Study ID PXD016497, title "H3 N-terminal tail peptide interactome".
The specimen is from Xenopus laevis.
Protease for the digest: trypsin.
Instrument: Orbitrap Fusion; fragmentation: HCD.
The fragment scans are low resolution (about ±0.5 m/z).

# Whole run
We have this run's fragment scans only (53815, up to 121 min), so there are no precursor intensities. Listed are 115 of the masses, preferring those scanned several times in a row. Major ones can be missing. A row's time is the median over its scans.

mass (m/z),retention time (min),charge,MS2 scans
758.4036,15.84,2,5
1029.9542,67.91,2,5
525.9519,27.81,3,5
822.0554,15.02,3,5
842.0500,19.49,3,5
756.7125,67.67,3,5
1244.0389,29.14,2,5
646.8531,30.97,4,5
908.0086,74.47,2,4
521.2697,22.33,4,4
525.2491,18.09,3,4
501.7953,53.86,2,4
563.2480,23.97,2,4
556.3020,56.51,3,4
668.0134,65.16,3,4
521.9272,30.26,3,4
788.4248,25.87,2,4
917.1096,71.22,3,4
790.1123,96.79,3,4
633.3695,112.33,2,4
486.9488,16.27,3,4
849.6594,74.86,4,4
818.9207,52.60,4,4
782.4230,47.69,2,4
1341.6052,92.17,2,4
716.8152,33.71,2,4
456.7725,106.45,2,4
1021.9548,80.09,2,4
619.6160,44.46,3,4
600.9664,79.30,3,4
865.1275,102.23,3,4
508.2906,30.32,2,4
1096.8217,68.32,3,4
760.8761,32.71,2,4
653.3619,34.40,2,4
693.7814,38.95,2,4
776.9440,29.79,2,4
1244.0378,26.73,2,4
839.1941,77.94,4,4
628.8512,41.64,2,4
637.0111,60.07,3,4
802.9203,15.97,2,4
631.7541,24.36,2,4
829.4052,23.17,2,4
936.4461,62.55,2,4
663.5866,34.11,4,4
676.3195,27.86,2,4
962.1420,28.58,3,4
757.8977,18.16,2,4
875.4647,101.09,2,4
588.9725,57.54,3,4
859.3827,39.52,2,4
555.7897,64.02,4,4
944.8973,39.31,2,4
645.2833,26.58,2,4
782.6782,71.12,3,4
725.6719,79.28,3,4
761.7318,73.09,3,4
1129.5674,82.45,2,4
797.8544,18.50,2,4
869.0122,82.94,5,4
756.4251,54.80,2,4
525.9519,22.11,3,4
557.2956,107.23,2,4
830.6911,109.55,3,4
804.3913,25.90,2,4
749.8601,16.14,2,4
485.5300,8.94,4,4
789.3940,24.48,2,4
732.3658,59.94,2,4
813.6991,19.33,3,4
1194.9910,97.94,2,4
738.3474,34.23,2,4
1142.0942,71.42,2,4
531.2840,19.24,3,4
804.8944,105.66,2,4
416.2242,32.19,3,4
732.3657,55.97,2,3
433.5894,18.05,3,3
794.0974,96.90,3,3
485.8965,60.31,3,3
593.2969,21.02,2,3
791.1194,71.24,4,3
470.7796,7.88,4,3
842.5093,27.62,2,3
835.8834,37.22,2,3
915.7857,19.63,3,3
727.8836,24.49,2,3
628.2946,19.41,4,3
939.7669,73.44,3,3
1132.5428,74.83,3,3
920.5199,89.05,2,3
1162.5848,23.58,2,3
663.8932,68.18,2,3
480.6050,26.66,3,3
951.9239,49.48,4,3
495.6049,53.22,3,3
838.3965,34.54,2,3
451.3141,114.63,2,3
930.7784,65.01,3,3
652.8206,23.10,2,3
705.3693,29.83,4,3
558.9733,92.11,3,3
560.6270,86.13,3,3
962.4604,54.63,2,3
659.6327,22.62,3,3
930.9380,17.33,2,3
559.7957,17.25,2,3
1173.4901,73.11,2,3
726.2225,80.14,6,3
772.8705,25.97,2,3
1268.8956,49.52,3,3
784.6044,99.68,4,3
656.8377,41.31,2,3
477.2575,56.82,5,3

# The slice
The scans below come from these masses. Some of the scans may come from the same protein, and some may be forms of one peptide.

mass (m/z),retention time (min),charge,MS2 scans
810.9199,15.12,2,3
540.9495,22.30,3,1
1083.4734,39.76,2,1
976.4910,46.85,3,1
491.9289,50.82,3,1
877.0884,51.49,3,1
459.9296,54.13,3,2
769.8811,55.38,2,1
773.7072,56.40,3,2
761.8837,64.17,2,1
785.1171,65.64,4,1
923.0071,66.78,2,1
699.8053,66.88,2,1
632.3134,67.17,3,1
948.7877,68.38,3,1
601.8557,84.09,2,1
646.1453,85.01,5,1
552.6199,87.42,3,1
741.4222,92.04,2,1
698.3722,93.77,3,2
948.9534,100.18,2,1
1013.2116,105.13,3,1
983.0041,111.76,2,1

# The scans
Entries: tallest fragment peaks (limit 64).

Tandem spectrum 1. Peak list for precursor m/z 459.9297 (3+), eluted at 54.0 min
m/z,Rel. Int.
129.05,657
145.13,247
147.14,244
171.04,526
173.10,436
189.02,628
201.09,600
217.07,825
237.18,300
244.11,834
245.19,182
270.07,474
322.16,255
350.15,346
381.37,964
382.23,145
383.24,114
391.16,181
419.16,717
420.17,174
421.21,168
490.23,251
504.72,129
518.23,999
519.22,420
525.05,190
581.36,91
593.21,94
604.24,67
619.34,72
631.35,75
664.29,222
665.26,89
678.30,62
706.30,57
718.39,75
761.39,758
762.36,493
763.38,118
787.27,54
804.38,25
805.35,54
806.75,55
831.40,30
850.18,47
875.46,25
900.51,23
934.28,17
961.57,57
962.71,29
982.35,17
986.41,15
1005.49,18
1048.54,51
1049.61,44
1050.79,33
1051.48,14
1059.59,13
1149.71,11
Suggested sequence: TDLSSLPALHVPK
Assignment confidence: very high, 99%
From: Dynactin subunit 1 (dctn1, Q6PCJ1)
Matched peaks: 129.05 y(1)-H2O | 147.14 y(1) | 189.02 a(2) | 217.07 b(2) | 244.11 y(2) | 350.15 y(10)^3+ | 381.37 y(7)^2+ | 518.23 b(10)^2+ | 525.05 y(10)^2+ | 581.36 y(11)^2+ | 593.21 y(5) | 664.29 y(6) | 665.26 y(6) M+1 | 761.39 y(7) | 961.57 y(9) | 962.71 y(9) M+1 | 1048.54 y(10)

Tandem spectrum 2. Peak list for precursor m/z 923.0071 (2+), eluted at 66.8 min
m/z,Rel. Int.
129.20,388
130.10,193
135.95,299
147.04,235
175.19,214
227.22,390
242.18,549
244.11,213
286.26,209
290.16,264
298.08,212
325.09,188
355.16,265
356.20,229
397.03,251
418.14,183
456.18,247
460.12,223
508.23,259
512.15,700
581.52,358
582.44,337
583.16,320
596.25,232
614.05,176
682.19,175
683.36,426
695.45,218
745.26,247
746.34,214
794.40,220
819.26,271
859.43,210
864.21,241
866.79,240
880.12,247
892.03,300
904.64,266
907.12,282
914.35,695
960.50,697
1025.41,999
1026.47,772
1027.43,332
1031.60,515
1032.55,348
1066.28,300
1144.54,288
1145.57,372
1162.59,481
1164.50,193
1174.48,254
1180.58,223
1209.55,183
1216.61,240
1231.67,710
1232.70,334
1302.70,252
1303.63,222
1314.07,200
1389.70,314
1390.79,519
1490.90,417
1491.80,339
Suggested sequence: (ac)-ALQTSASLATLQTVKDR
Assignment confidence: very high, 99%
From: Shugoshin 2 L homeolog (sgo2.L, H6X1M8)
Matched peaks: 175.19 y(1) | 227.22 b(2) | 290.16 y(2) | 355.16 b(3) | 418.14 y(3) | 456.18 b(4) | 596.25 b(6)-H2O | 683.36 b(7)-H2O | 695.45 y(13)^2+ | 859.43 y(7) | 866.79 y(16)^2+ | 914.35 prec-H2O^2+ | 960.50 y(8) | 1031.60 y(9) | 1032.55 y(9) M+1 | 1144.54 y(10) | 1209.55 b(12)-H2O | 1231.67 y(11) | 1232.70 y(11) M+1 | 1302.70 y(12) | 1303.63 y(12) M+1 | 1389.70 y(13) | 1490.90 y(14) | 1491.80 y(14) M+1

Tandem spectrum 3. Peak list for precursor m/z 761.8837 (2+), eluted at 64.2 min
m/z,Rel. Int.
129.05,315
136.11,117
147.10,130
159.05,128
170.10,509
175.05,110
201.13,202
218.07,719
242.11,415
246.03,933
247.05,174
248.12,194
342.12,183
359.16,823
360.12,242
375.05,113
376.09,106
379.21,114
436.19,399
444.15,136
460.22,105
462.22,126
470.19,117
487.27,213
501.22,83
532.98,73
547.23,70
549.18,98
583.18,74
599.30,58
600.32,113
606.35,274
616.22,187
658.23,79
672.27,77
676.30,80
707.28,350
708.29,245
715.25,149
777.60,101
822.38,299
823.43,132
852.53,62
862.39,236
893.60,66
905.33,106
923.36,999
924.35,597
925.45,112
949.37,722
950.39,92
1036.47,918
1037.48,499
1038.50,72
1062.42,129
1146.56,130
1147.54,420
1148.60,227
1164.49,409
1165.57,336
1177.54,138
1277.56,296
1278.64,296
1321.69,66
Suggested sequence: NMLQITDTGIGMTK
Assignment confidence: very high, 99%
From: Endoplasmin (hsp90b1.S, Q6PAE3)
Matched peaks: 129.05 y(1)-H2O | 147.10 y(1) | 218.07 a(2) | 246.03 b(2) | 248.12 y(2) | 342.12 b(3)-NH3 | 359.16 b(3) | 360.12 b(3) M+1 | 379.21 y(3) | 436.19 y(4) | 462.22 y(9)^2+ | 470.19 b(4)-NH3 | 487.27 b(4) | 549.18 y(5) | 583.18 b(5)-NH3 | 600.32 b(5) | 606.35 y(6) | 707.28 y(7) | 822.38 y(8) | 823.43 y(8) M+1 | 905.33 y(9)-H2O | 923.36 y(9) | 924.35 y(9) M+1 | 1036.47 y(10) | 1037.48 y(10) M+1 | 1146.56 y(11)-H2O | 1147.54 y(11)-NH3 | 1148.60 y(11)-NH3 M+1 | 1164.49 y(11) | 1165.57 y(11) M+1 | 1277.56 y(12) | 1278.64 y(12) M+1

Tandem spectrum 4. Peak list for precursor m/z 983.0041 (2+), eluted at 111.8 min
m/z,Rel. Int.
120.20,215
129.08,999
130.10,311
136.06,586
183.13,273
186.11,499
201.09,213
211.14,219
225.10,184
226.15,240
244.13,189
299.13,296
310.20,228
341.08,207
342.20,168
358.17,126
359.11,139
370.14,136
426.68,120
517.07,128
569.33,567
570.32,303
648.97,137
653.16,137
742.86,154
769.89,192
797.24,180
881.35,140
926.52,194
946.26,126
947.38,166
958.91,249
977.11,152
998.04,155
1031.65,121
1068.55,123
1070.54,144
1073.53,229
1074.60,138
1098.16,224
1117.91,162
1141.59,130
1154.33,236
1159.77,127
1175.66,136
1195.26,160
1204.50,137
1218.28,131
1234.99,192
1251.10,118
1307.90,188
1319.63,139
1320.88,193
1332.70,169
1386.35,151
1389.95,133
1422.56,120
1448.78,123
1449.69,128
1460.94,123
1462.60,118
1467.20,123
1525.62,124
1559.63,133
Suggested sequence: ANIAFEDMFEEVPIVIK
Assignment confidence: very high, 99%
From: Eukaryotic translation initiation factor 3 subunit H (EIF3H, A0A974CPR7)
Matched peaks: 129.08 y(1)-H2O | 186.11 b(2) | 299.13 b(3) | 359.11 y(3) | 370.14 b(4) | 569.33 y(5) | 926.52 y(8) | 947.38 y(16)^2+ | 1073.53 y(9) | 1074.60 y(9) M+1 | 1204.50 y(10) | 1319.63 y(11) | 1448.78 y(12) | 1449.69 y(12) M+1

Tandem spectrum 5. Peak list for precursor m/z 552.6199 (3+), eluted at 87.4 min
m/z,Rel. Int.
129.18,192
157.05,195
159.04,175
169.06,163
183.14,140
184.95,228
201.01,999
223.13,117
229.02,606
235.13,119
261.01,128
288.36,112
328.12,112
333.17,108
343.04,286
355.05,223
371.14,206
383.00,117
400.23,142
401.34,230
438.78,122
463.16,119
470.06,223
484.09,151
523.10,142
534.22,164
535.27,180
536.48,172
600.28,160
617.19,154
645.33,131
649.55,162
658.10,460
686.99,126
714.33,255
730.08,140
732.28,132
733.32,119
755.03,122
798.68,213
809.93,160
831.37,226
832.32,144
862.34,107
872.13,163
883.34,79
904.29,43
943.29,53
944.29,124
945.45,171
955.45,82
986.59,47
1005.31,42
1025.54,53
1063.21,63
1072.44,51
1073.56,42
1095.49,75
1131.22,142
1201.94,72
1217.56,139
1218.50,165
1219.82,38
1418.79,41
Suggested sequence: DLLPSGELVDFHWK
Assignment confidence: very high, 99%
From: COMM domain-containing protein 6 (commd6, Q05AV1)
Matched peaks: 159.04 immonium W | 201.01 a(2) | 229.02 b(2) | 333.17 y(2) | 463.16 b(9)^2+ | 470.06 y(3) | 600.28 y(4)-NH3 or y(10)-H2O^2+ | 617.19 y(4) | 658.10 y(11)^2+ | 714.33 y(12)^2+ or y(5)-H2O | 732.28 y(5) | 831.37 y(6) | 832.32 y(6) M+1 | 944.29 y(7) | 1217.56 y(10)

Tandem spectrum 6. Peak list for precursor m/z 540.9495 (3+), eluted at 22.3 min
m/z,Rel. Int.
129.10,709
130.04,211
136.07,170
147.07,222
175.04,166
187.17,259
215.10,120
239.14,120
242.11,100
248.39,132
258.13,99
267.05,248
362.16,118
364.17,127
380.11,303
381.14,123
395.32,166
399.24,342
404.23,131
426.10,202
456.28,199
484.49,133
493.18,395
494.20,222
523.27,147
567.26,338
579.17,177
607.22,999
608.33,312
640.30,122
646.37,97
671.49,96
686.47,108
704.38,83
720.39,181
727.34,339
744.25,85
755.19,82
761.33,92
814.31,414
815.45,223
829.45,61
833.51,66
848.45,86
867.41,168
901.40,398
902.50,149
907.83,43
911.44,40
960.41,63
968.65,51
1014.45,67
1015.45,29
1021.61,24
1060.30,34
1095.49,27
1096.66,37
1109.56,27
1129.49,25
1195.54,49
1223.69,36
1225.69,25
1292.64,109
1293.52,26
Suggested sequence: HELLNLSSSNHLEK
Assignment confidence: very high, 99%
From: Eukaryotic translation initiation factor 3 subunit H (EIF3H, A0A974CPR7)
Matched peaks: 129.10 y(1)-H2O | 147.07 y(1) | 239.14 a(2) | 258.13 y(2)-H2O | 267.05 b(2) | 362.16 b(3)-H2O | 364.17 y(6)^2+ | 380.11 b(3) | 395.32 b(7)-H2O^2+ | 404.23 b(7)^2+ | 493.18 b(4) | 607.22 b(5) | 608.33 b(5) M+1 | 640.30 y(5) | 720.39 b(6) | 727.34 y(6) | 814.31 y(7) | 815.45 y(7) M+1 | 901.40 y(8) | 902.50 y(8) M+1 | 1014.45 y(9) | 1015.45 y(9) M+1 | 1095.49 b(10)

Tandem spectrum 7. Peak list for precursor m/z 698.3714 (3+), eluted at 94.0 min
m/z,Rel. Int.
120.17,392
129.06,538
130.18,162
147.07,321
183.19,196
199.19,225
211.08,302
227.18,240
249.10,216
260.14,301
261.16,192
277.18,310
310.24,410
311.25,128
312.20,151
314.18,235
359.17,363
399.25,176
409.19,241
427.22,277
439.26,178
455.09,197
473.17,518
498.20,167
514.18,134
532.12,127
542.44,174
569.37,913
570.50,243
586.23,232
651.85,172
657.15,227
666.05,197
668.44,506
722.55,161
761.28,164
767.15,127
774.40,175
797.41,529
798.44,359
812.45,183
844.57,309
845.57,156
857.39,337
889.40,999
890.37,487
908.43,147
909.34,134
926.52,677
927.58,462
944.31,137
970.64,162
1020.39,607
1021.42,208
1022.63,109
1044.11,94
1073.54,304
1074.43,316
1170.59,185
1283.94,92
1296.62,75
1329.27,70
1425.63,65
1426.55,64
Compared with scan 4, the neutral mass is about 128.10 Da heavier. The peaks in common include that scan's y(3), y(5), y(8) and y(9). Moved by the same mass: scan 4's b(2) to 314.18 (b(3) here), b(3) to 427.22 (b(4) here), b(4) to 498.20 (b(5) here).
Suggested sequence: KANIAFEDMFEEVPIVIK
Assignment confidence: very high, 99%
From: Eukaryotic translation initiation factor 3 subunit H (EIF3H, A0A974CPR7)
Matched peaks: 120.17 immonium F | 129.06 y(1)-H2O | 147.07 y(1) | 260.14 y(2) | 314.18 b(3) | 359.17 y(3) | 399.25 a(4) or y(7)^2+ | 409.19 b(4)-H2O | 427.22 b(4) | 498.20 b(5) | 569.37 y(5) | 570.50 y(5) M+1 | 668.44 y(6) | 774.40 b(7) | 797.41 y(7) | 889.40 b(8) | 890.37 b(8) M+1 | 908.43 b(16)-H2O^2+ or y(8)-H2O | 926.52 y(8) | 927.58 y(8) M+1 | 1020.39 b(9) | 1021.42 b(9) M+1 | 1073.54 y(9) | 1296.62 b(11) | 1425.63 b(12) | 1426.55 b(12) M+1

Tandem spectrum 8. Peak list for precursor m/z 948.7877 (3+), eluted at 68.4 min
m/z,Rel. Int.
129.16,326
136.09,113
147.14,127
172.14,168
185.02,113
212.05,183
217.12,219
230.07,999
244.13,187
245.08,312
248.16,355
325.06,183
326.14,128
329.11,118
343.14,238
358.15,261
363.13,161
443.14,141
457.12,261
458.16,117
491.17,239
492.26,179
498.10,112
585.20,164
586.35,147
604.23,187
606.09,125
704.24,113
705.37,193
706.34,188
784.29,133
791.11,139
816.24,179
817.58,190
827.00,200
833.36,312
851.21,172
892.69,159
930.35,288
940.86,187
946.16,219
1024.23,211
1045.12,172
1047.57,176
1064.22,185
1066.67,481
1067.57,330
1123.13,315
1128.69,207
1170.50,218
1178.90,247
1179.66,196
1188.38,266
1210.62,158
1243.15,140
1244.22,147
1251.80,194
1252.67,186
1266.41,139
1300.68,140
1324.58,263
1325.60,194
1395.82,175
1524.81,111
Suggested sequence: DNLNQQSFNMEQANYTIQTLKDTK
Assignment confidence: very high, 99%
From: Charged multivesicular body protein 5 (chmp5, Q6DD52)
Matched peaks: 129.16 y(1)-H2O | 136.09 immonium Y | 147.14 y(1) | 212.05 b(2)-H2O | 230.07 b(2) | 248.16 y(2) | 325.06 b(3)-H2O | 343.14 b(3) | 363.13 y(3) | 457.12 b(4) | 491.17 y(4) | 585.20 b(5) | 604.23 y(5) | 705.37 y(6) | 827.00 y(14)^2+ | 833.36 y(7) | 892.69 y(15)^2+ | 930.35 b(8)-NH3 | 1047.57 y(9) | 1066.67 y(18)^2+ | 1210.62 y(10) | 1251.80 y(21)^2+ | 1324.58 y(11) | 1325.60 y(11) M+1 | 1395.82 y(12)

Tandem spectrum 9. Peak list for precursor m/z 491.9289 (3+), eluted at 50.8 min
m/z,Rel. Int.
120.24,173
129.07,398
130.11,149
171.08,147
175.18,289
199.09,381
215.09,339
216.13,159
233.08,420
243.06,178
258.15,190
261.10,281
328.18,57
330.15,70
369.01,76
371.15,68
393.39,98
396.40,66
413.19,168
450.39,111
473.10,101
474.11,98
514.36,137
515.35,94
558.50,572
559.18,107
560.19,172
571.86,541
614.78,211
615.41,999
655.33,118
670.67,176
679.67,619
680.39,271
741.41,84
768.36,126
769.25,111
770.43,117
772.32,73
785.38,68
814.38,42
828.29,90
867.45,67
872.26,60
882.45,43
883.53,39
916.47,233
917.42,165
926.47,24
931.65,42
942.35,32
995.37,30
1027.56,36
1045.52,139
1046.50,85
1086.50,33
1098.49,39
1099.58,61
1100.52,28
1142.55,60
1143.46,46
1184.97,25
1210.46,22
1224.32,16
Suggested sequence: LFAPEGSLVFHEK
Assignment confidence: very high, 99%
From: Phosphatidylinositol transfer protein beta isoform (pitpnb.S, Q6INB2)
Matched peaks: 120.24 immonium F | 129.07 y(1)-H2O | 215.09 b(4)^2+ | 233.08 a(2) | 243.06 b(2)-H2O | 258.15 y(2)-H2O or y(6)^3+ | 261.10 b(2) | 330.15 y(5)^2+ | 413.19 y(3) | 514.36 y(9)-H2O^2+ | 560.19 y(4) | 571.86 y(10)^2+ | 615.41 b(6) | 655.33 b(12)-H2O^2+ | 772.32 y(6) | 916.47 y(8) | 917.42 y(8) M+1 | 1027.56 y(9)-H2O | 1045.52 y(9) | 1046.50 y(9) M+1 | 1142.55 y(10) | 1143.46 y(10) M+1

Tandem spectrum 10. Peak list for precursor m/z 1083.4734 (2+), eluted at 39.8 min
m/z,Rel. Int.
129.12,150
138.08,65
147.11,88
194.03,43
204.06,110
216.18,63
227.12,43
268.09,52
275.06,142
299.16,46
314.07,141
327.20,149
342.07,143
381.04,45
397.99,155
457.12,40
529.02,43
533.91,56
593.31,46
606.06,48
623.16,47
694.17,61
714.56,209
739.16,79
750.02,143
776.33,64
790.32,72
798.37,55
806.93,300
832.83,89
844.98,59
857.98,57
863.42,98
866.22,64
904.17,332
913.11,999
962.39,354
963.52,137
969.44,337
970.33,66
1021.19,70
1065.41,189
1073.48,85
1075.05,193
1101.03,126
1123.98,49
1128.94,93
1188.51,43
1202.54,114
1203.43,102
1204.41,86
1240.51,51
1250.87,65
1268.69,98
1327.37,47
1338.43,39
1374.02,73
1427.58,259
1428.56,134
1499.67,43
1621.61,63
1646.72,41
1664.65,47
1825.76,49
Suggested sequence: (ac)-ADIPDNAPQHCPGTDSTEAGK
Assignment confidence: very high, 99%
From: Cytosolic Fe-S cluster assembly factor nubp1-A (nubp1-A, Q3KQF0)
Matched peaks: 129.12 y(1)-H2O | 147.11 y(1) | 204.06 y(2) | 275.06 y(3) | 314.07 a(3) | 342.07 b(3) | 714.56 y(14)^2+ | 739.16 b(7) | 750.02 y(15)^2+ | 790.32 y(8)-H2O | 806.93 y(16)^2+ | 904.17 y(18)-H2O^2+ | 913.11 y(18)^2+ | 962.39 y(10) | 963.52 y(10) M+1 | 969.44 y(19)^2+ | 1065.41 y(11) | 1073.48 a(10) | 1202.54 y(12) | 1203.43 y(12) M+1 | 1427.58 y(14) | 1428.56 y(14) M+1

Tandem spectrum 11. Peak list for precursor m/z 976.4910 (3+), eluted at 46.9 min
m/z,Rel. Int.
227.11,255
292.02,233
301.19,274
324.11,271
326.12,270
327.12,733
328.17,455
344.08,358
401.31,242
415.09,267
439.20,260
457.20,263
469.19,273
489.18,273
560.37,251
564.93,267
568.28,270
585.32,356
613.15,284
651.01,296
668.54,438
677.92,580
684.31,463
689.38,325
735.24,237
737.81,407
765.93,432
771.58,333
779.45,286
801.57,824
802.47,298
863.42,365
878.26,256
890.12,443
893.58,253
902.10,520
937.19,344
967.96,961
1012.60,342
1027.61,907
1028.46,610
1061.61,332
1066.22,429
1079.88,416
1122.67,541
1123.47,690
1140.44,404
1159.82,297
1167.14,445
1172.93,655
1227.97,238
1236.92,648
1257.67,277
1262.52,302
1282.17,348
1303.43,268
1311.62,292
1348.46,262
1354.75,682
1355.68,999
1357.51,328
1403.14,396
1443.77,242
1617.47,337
Suggested sequence: QSQIQVIEDGADTTSPETPEPTASKGLK
Assignment confidence: high, 90%
From: Dynactin subunit 1 (dctn1, Q6PCJ1)
Matched peaks: 326.12 b(3)-H2O | 344.08 b(3) | 401.31 y(8)^2+ | 439.20 b(4)-H2O | 457.20 b(4) | 564.93 y(11)^2+ | 568.28 b(5)-NH3 | 585.32 b(5) | 677.92 y(13)^2+ | 684.31 b(6) | 779.45 b(7)-H2O | 801.57 y(8) | 802.47 y(8) M+1 | 1027.61 y(10) | 1028.46 y(10) M+1 | 1066.22 y(21)^2+ | 1122.67 y(22)^2+ | 1257.67 y(12) | 1354.75 y(13)

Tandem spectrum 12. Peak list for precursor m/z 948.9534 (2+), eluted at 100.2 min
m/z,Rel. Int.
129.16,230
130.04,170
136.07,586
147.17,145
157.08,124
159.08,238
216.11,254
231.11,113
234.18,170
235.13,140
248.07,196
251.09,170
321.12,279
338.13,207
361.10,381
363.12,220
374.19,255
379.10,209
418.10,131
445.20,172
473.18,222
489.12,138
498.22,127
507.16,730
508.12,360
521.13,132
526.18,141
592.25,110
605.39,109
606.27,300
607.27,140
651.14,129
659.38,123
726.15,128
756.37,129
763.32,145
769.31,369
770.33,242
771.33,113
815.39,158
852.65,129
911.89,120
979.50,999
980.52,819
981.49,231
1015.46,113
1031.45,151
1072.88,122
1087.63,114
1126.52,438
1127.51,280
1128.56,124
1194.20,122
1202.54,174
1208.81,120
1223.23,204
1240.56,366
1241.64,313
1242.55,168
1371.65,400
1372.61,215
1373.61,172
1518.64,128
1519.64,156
Suggested sequence: YSQFMNFPIYVWSSK
Assignment confidence: very high, 99%
From: Endoplasmin (hsp90b1.S, Q6PAE3)
Matched peaks: 147.17 y(1) | 159.08 immonium W | 216.11 y(2)-H2O | 234.18 y(2) | 251.09 b(2) | 321.12 y(3) | 361.10 b(3)-H2O | 379.10 b(3) | 489.12 y(4)-H2O | 498.22 a(4) | 507.16 y(4) | 526.18 b(4) | 606.27 y(5) | 607.27 y(5) M+1 | 769.31 y(6) | 979.50 y(8) | 1015.46 b(8) | 1126.52 y(9) | 1127.51 y(9) M+1 | 1240.56 y(10) | 1241.64 y(10) M+1 | 1371.65 y(11) | 1518.64 y(12)

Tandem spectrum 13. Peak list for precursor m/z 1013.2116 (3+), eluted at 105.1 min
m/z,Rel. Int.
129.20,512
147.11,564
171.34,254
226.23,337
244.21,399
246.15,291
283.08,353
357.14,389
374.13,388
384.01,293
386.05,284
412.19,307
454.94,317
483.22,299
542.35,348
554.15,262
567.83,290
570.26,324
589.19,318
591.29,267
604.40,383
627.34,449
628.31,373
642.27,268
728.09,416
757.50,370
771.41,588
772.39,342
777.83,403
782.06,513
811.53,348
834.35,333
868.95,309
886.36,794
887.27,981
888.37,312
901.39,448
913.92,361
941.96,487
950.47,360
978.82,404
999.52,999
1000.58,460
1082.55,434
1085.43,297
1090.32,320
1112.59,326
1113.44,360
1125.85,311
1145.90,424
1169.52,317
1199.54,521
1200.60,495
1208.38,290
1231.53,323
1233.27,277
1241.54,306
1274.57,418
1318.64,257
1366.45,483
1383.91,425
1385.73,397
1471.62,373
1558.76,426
Suggested sequence: GVPASGVASIVSGLAGGVSSGQSLIN(deam)GSGPVQVK
Assignment confidence: high, 85%
From: Dynactin subunit 1 (dctn1, Q6PCJ1)
Matched peaks: 147.11 y(1) | 246.15 y(2) | 374.13 y(3) | 386.05 y(8)^2+ | 412.19 b(5) | 570.26 y(5) | 627.34 y(6) | 771.41 y(8) | 772.39 y(8) M+1 | 886.36 y(9) or y(19)^2+ | 978.82 y(21)^2+ | 999.52 y(10) | 1000.58 y(10) M+1 | 1082.55 b(13) | 1112.59 y(11) | 1199.54 y(12) | 1200.60 y(12) M+1 | 1471.62 y(15) | 1558.76 y(16)

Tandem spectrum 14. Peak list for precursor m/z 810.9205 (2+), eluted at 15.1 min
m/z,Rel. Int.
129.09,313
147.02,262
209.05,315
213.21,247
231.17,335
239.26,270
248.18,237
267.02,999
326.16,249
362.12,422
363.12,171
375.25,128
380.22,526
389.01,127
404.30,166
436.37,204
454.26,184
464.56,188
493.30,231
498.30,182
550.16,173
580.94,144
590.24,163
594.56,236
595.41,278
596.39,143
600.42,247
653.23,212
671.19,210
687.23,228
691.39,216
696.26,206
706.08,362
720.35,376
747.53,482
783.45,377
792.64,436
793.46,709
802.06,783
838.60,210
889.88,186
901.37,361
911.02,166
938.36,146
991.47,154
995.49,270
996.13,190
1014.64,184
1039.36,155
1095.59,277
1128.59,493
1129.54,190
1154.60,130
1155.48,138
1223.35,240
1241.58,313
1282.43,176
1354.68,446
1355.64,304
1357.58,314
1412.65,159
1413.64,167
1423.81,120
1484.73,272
The same neutral mass as scan 6, at another charge, but 7 min earlier. The peaks in common include scan 6's b(2), b(3), b(4), b(6), b(7)^2+, b(10), y(1) and y(8).
Suggested sequence: HELLNLSSSNHLEK
Assignment confidence: very high, 99%
From: Eukaryotic translation initiation factor 3 subunit H (EIF3H, A0A974CPR7)
Matched peaks: 129.09 y(1)-H2O | 147.02 y(1) | 267.02 b(2) | 362.12 b(3)-H2O | 380.22 b(3) | 404.30 b(7)^2+ | 493.30 b(4) | 590.24 b(5)-NH3 | 720.35 b(6) | 802.06 prec-H2O^2+ | 901.37 y(8) | 1095.59 b(10) | 1128.59 y(10) | 1129.54 y(10) M+1 | 1241.58 y(11) | 1354.68 y(12) | 1355.64 y(12) M+1

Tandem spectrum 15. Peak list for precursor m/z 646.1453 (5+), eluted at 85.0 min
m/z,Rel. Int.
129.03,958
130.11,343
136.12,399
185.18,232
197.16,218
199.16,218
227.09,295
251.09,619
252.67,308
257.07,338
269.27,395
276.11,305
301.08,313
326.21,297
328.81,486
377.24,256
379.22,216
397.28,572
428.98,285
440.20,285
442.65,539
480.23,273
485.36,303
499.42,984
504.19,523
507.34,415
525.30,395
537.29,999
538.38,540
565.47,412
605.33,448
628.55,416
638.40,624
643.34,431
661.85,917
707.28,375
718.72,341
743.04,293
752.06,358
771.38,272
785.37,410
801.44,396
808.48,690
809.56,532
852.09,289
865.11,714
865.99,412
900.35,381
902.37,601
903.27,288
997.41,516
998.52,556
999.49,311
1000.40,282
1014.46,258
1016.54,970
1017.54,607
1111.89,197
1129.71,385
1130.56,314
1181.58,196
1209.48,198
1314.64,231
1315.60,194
Suggested sequence: MFKPPMPPSRMDSLLIAGQINTYIQHIK
Assignment confidence: very high, 99%
From: Eukaryotic translation initiation factor 3 subunit H (EIF3H, A0A974CPR7)
Matched peaks: 136.12 immonium Y | 199.16 y(3)^2+ | 251.09 a(2) | 252.67 b(4)^2+ | 301.08 b(5)^2+ | 379.22 a(3) or y(3)-H2O | 397.28 y(3) | 504.19 b(4) | 507.34 y(4)-H2O or b(9)^2+ | 525.30 y(4) | 565.47 y(9)^2+ | 638.40 y(5) | 643.34 y(17)^3+ | 743.04 b(13)-H2O^2+ | 752.06 b(13)^2+ | 801.44 y(6) | 808.48 b(14)^2+ | 865.11 b(15)^2+ | 902.37 y(7) | 903.27 y(7) M+1 | 1016.54 y(8) | 1017.54 y(8) M+1 | 1129.71 y(9) | 1130.56 y(9) M+1 | 1314.64 y(11) | 1315.60 y(11) M+1

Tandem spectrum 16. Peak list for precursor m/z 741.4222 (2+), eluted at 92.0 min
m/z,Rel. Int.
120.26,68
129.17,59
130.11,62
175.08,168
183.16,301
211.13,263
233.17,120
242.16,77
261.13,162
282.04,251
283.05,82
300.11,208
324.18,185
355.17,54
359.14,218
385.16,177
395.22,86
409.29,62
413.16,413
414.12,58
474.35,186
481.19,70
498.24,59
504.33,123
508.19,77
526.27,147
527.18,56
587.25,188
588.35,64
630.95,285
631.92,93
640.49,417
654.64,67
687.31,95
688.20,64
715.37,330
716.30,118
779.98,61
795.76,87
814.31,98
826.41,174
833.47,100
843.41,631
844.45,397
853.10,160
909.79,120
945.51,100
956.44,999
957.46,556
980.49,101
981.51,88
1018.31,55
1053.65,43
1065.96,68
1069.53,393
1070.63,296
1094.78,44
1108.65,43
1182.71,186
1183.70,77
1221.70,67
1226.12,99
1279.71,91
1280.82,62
Suggested sequence: DSPLLLQQIDALR
Assignment confidence: very high, 99%
From: Dynactin subunit 1 (dctn1, Q6PCJ1)
Matched peaks: 175.08 y(1) or a(2) | 282.04 b(3)-H2O | 300.11 b(3) | 359.14 y(3) | 385.16 a(4) | 395.22 b(4)-H2O | 413.16 b(4) | 414.12 b(4) M+1 | 474.35 y(4) | 498.24 a(5) | 508.19 b(5)-H2O | 526.27 b(5) | 527.18 b(5) M+1 | 587.25 y(5) | 588.35 y(5) M+1 | 640.49 y(11)^2+ | 715.37 y(6) | 716.30 y(6) M+1 | 826.41 y(7)-NH3 | 843.41 y(7) | 844.45 y(7) M+1 | 956.44 y(8) | 957.46 y(8) M+1 | 980.49 a(9) | 1069.53 y(9) | 1070.63 y(9) M+1 | 1182.71 y(10) | 1183.70 y(10) M+1 | 1279.71 y(11) | 1280.82 y(11) M+1

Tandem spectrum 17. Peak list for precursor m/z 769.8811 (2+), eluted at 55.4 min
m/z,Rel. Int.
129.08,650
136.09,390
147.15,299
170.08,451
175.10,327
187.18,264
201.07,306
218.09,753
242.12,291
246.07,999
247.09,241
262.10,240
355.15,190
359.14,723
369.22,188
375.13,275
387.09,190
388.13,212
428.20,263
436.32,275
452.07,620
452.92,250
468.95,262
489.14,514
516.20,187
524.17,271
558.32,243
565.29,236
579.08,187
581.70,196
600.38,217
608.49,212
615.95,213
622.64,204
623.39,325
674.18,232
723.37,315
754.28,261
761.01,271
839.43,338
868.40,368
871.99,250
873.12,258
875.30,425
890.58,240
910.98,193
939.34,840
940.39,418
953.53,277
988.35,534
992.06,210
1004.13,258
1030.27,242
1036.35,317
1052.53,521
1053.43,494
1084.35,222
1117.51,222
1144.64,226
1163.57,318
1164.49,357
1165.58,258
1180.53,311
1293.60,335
Relative to scan 3, this peptide measures about 15.99 Da heavier. Shared peaks include scan 3's b(2), b(3), b(5) and y(1). Shifted by that mass: that scan's y(4) to 452.07, y(5) to 565.29, y(7) to 723.37, y(9) to 939.34, y(10) to 1052.53.
Suggested sequence: NMLQITDTGIGM(ox)TK
Assignment confidence: very high, 99%
From: Endoplasmin (hsp90b1.S, Q6PAE3)
Matched peaks: 129.08 y(1)-H2O | 147.15 y(1) | 218.09 a(2) | 246.07 b(2) | 359.14 b(3) | 452.07 y(4) | 452.92 y(4) M+1 | 565.29 y(5) | 600.38 b(5) | 723.37 y(7) | 761.01 prec-H2O^2+ | 939.34 y(9) | 940.39 y(9) M+1 | 1052.53 y(10) | 1144.64 b(11) | 1180.53 y(11) | 1293.60 y(12)

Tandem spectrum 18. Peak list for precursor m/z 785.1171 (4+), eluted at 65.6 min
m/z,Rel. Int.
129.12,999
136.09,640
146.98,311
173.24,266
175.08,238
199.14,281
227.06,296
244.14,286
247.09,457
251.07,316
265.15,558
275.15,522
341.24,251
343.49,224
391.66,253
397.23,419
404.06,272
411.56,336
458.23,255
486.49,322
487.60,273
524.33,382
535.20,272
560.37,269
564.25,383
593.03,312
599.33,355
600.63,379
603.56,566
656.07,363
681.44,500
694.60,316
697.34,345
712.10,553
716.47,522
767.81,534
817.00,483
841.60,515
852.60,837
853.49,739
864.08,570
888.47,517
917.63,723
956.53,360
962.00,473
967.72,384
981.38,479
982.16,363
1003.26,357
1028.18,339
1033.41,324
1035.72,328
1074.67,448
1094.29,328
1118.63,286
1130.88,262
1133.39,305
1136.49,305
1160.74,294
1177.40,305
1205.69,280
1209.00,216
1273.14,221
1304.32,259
Suggested sequence: YYQHLYSIHLADQAEECTMQLSDHIK isolated at M+1
Assignment confidence: low, 55%
Next best: YYQ(deam)HLYSIHLADQAEECTMQLSDHIK [very low, 30%]
From: Dynactin subunit 1 (dctn1, Q6PCJ1)
Matched peaks for the first candidate: 129.12 y(1)-H2O | 136.09 immonium Y | 146.98 y(1) | 199.14 y(3)^2+ | 397.23 y(3) | 486.49 y(8)^2+ | 535.20 b(8)^2+ | 599.33 y(5) | 603.56 b(9)^2+ | 817.00 y(14)^2+ or b(13)^2+ | 852.60 b(14)^2+ | 981.38 b(16)^2+ | 1033.41 b(17)^2+ | 1205.69 b(9) | 1273.14 y(22)^2+ | 1304.32 b(22)-H2O^2+ or y(11)

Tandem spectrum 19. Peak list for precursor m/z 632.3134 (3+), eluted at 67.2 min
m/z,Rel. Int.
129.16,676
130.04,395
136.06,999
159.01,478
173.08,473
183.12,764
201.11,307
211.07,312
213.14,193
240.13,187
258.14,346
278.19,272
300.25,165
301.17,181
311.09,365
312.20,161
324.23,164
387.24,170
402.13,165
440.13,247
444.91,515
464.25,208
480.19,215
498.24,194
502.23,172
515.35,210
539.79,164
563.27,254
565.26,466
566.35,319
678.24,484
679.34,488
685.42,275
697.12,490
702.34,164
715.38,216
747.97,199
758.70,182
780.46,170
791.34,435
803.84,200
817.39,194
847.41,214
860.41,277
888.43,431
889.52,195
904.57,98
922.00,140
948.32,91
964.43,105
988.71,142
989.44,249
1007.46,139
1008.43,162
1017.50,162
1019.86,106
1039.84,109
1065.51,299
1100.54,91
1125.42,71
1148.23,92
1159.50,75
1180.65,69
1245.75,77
Suggested sequence: EAQEKEYEPLLTWMK
Assignment confidence: very high, 99%
From: Endoplasmin (hsp90b1.S, Q6PAE3)
Matched peaks: 129.16 y(1)-H2O | 136.06 immonium Y | 159.01 immonium W | 173.08 a(2) | 183.12 b(2)-H2O | 201.11 b(2) | 278.19 y(2) | 301.17 a(3) | 311.09 b(3)-H2O | 440.13 b(4)-H2O or b(7)^2+ | 444.91 y(7)^2+ | 464.25 y(3) | 480.19 y(11)^3+ | 565.26 y(4) | 678.24 y(5) | 715.38 b(6) | 791.34 y(6) | 860.41 b(7)-H2O | 888.43 y(7) | 889.52 y(7) M+1 | 989.44 b(8)-H2O | 1007.46 b(8) | 1017.50 y(8) | 1180.65 y(9)

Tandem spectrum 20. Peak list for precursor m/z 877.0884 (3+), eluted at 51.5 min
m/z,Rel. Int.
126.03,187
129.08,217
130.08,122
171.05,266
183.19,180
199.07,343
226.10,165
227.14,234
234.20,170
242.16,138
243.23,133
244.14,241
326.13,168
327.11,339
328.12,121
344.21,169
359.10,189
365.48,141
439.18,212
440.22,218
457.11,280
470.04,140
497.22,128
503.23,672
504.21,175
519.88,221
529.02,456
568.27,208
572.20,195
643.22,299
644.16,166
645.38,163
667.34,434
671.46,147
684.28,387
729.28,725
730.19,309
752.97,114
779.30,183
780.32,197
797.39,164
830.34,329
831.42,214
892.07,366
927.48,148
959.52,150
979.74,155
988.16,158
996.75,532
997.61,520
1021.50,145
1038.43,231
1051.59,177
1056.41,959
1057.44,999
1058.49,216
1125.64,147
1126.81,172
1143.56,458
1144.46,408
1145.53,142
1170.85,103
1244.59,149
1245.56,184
Against scan 11, this peptide measures about 298.21 Da lighter. Recurring here: that scan's b(3), b(4) and b(6). Shifted by that mass: that scan's y(8) to 503.23 (y(5) here), y(10) to 729.28 (y(7) here), y(12) to 959.52 (y(9) here), y(13) to 1056.41 (y(10) here).
Suggested sequence: QSQIQVIEDGADTTSPETPEPTASK
Assignment confidence: very high, 99%
From: Dynactin subunit 1 (dctn1, Q6PCJ1)
Matched peaks: 129.08 y(1)-H2O | 234.20 y(2) | 326.13 b(3)-H2O | 344.21 b(3) | 439.18 b(4)-H2O | 440.22 b(4)-NH3 | 457.11 b(4) | 503.23 y(5) | 504.21 y(5) M+1 | 568.27 b(5)-NH3 | 572.20 y(11)^2+ | 643.22 b(12)^2+ | 684.28 b(6) | 729.28 y(7) | 730.19 y(7) M+1 | 780.32 b(7)-NH3 | 797.39 b(7) | 830.34 y(8) | 831.42 y(8) M+1 | 959.52 y(9) | 1038.43 y(10)-H2O | 1056.41 y(10) | 1143.56 y(11) or y(22)^2+ | 1244.59 y(12)

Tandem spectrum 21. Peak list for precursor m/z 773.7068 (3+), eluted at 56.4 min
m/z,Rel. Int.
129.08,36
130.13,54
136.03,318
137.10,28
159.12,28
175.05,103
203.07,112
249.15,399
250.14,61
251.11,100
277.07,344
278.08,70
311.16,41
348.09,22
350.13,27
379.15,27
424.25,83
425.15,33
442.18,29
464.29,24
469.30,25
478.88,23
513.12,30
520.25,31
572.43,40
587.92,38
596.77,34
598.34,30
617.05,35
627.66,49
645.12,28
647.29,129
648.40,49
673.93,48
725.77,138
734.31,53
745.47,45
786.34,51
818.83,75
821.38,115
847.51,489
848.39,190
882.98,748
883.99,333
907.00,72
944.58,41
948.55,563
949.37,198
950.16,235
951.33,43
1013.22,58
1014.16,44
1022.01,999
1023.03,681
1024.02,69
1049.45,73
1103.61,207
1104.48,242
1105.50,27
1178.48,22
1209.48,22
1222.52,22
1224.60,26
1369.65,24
Suggested sequence: IYFMAGSSRQEVESSPFVER
Assignment confidence: very high, 99%
From: Endoplasmin (hsp90b1.S, Q6PAE3)
Matched peaks: 136.03 immonium Y | 175.05 y(1) | 249.15 a(2) | 277.07 b(2) | 424.25 b(3) | 425.15 b(3) M+1 | 647.29 y(5) | 648.40 y(5) M+1 | 734.31 y(6) | 818.83 y(14)^2+ | 821.38 y(7) | 847.51 y(15)^2+ | 882.98 y(16)^2+ | 948.55 y(17)^2+ | 950.16 b(17)-H2O^2+ | 1022.01 y(18)^2+ | 1049.45 y(9) | 1103.61 y(19)^2+ | 1178.48 y(10) | 1369.65 b(12)

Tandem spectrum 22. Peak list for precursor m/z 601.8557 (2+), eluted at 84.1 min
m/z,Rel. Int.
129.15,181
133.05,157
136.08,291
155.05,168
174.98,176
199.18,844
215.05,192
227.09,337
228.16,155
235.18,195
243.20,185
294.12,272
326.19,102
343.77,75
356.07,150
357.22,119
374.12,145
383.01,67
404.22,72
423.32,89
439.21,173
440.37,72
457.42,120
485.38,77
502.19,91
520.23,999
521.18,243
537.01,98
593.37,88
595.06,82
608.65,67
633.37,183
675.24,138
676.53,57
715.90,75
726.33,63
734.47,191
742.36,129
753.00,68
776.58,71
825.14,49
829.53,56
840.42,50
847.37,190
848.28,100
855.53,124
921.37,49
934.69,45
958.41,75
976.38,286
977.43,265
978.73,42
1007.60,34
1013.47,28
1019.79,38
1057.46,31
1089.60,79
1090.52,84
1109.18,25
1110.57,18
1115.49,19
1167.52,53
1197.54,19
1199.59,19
Suggested sequence: ILELTIPEFK
Assignment confidence: very high, 99%
From: COMM domain-containing protein 6 (commd6, Q05AV1)
Matched peaks: 129.15 y(1)-H2O | 199.18 a(2) | 227.09 b(2) | 294.12 y(2) | 356.07 b(3) | 423.32 y(3) | 502.19 y(4)-H2O | 520.23 y(4) | 521.18 y(4) M+1 | 633.37 y(5) | 734.47 y(6) | 829.53 y(7)-H2O | 847.37 y(7) | 848.28 y(7) M+1 | 958.41 y(8)-H2O | 976.38 y(8) | 1089.60 y(9)

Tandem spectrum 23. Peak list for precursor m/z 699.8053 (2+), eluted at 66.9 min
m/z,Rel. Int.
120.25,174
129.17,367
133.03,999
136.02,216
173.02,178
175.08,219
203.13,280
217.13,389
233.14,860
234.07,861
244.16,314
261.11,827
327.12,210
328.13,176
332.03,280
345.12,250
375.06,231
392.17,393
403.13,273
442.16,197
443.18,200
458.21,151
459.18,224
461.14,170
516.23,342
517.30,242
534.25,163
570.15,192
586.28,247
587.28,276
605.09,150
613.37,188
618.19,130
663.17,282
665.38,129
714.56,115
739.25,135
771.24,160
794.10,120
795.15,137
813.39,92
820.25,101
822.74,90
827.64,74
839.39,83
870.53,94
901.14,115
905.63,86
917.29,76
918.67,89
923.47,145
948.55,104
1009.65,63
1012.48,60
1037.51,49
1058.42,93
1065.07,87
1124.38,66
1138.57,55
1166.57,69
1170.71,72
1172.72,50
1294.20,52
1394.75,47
Suggested sequence: LFMAEAMQDQTN
Assignment confidence: very high, 98%
From: Eukaryotic translation initiation factor 3 subunit H (EIF3H, A0A974CPR7)
Matched peaks: 133.03 y(1) | 233.14 a(2) | 234.07 y(2) | 261.11 b(2) | 345.12 y(3)-NH3 | 392.17 b(3) | 459.18 y(4)-H2O | 587.28 y(5)-H2O | 605.09 y(5) | 663.17 b(6) | 1037.51 b(9) | 1138.57 y(10)

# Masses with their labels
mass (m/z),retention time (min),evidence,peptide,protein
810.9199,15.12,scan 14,HELLNLSSSNHLEK,EIF3H
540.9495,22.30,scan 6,HELLNLSSSNHLEK,EIF3H
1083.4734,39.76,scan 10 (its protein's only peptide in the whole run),(ac)-ADIPDNAPQHCPGTDSTEAGK,nubp1-A (rests on one peptide)
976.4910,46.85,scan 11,QSQIQVIEDGADTTSPETPEPTASKGLK,dctn1
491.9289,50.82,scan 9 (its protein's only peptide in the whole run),LFAPEGSLVFHEK,pitpnb.S (rests on one peptide)
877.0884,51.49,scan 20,QSQIQVIEDGADTTSPETPEPTASK,dctn1
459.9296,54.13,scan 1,TDLSSLPALHVPK,dctn1
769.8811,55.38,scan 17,NMLQITDTGIGM(ox)TK,hsp90b1.S
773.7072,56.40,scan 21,IYFMAGSSRQEVESSPFVER,hsp90b1.S
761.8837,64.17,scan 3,NMLQITDTGIGMTK,hsp90b1.S
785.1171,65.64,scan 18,YYQHLYSIHLADQAEECTMQLSDHIK isolated at M+1 (modification uncertain),dctn1
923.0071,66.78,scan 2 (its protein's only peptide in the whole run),(ac)-ALQTSASLATLQTVKDR,sgo2.L (rests on one peptide)
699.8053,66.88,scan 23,LFMAEAMQDQTN,EIF3H
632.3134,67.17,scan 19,EAQEKEYEPLLTWMK,hsp90b1.S
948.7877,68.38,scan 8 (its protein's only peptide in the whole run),DNLNQQSFNMEQANYTIQTLKDTK,chmp5 (rests on one peptide)
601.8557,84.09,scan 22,ILELTIPEFK,commd6
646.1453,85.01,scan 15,MFKPPMPPSRMDSLLIAGQINTYIQHIK,EIF3H
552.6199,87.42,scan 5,DLLPSGELVDFHWK,commd6
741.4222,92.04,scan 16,DSPLLLQQIDALR,dctn1
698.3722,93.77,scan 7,KANIAFEDMFEEVPIVIK,EIF3H
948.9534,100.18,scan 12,YSQFMNFPIYVWSSK,hsp90b1.S
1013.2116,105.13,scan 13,GVPASGVASIVSGLAGGVSSGQSLIN(deam)GSGPVQVK,dctn1
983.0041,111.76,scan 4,ANIAFEDMFEEVPIVIK,EIF3H

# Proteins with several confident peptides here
- Scans 1, 11, 13, 16, 18 and 20: 6 peptides of Dynactin subunit 1 (dctn1, Q6PCJ1). These scans cover residues 74-101, 684-709, 1009-1055 and 1075-1087 of its 1232 residues.
- Scans 3, 12, 17, 19 and 21: 4 peptides of Endoplasmin (hsp90b1.S, Q6PAE3). These scans cover residues 143-156, 271-285, 537-556 and 608-622 of its 805 residues.
- Scans 4, 6, 7, 14, 15 and 23: 5 peptides of Eukaryotic translation initiation factor 3 subunit H (EIF3H, A0A974CPR7). These scans cover residues 171-188, 210-223, 286-313 and 323-334 of its 334 residues.
- Scans 5 and 22: 2 peptides of COMM domain-containing protein 6 (commd6, Q05AV1). These scans cover residues 124-137 and 172-181 of its 197 residues.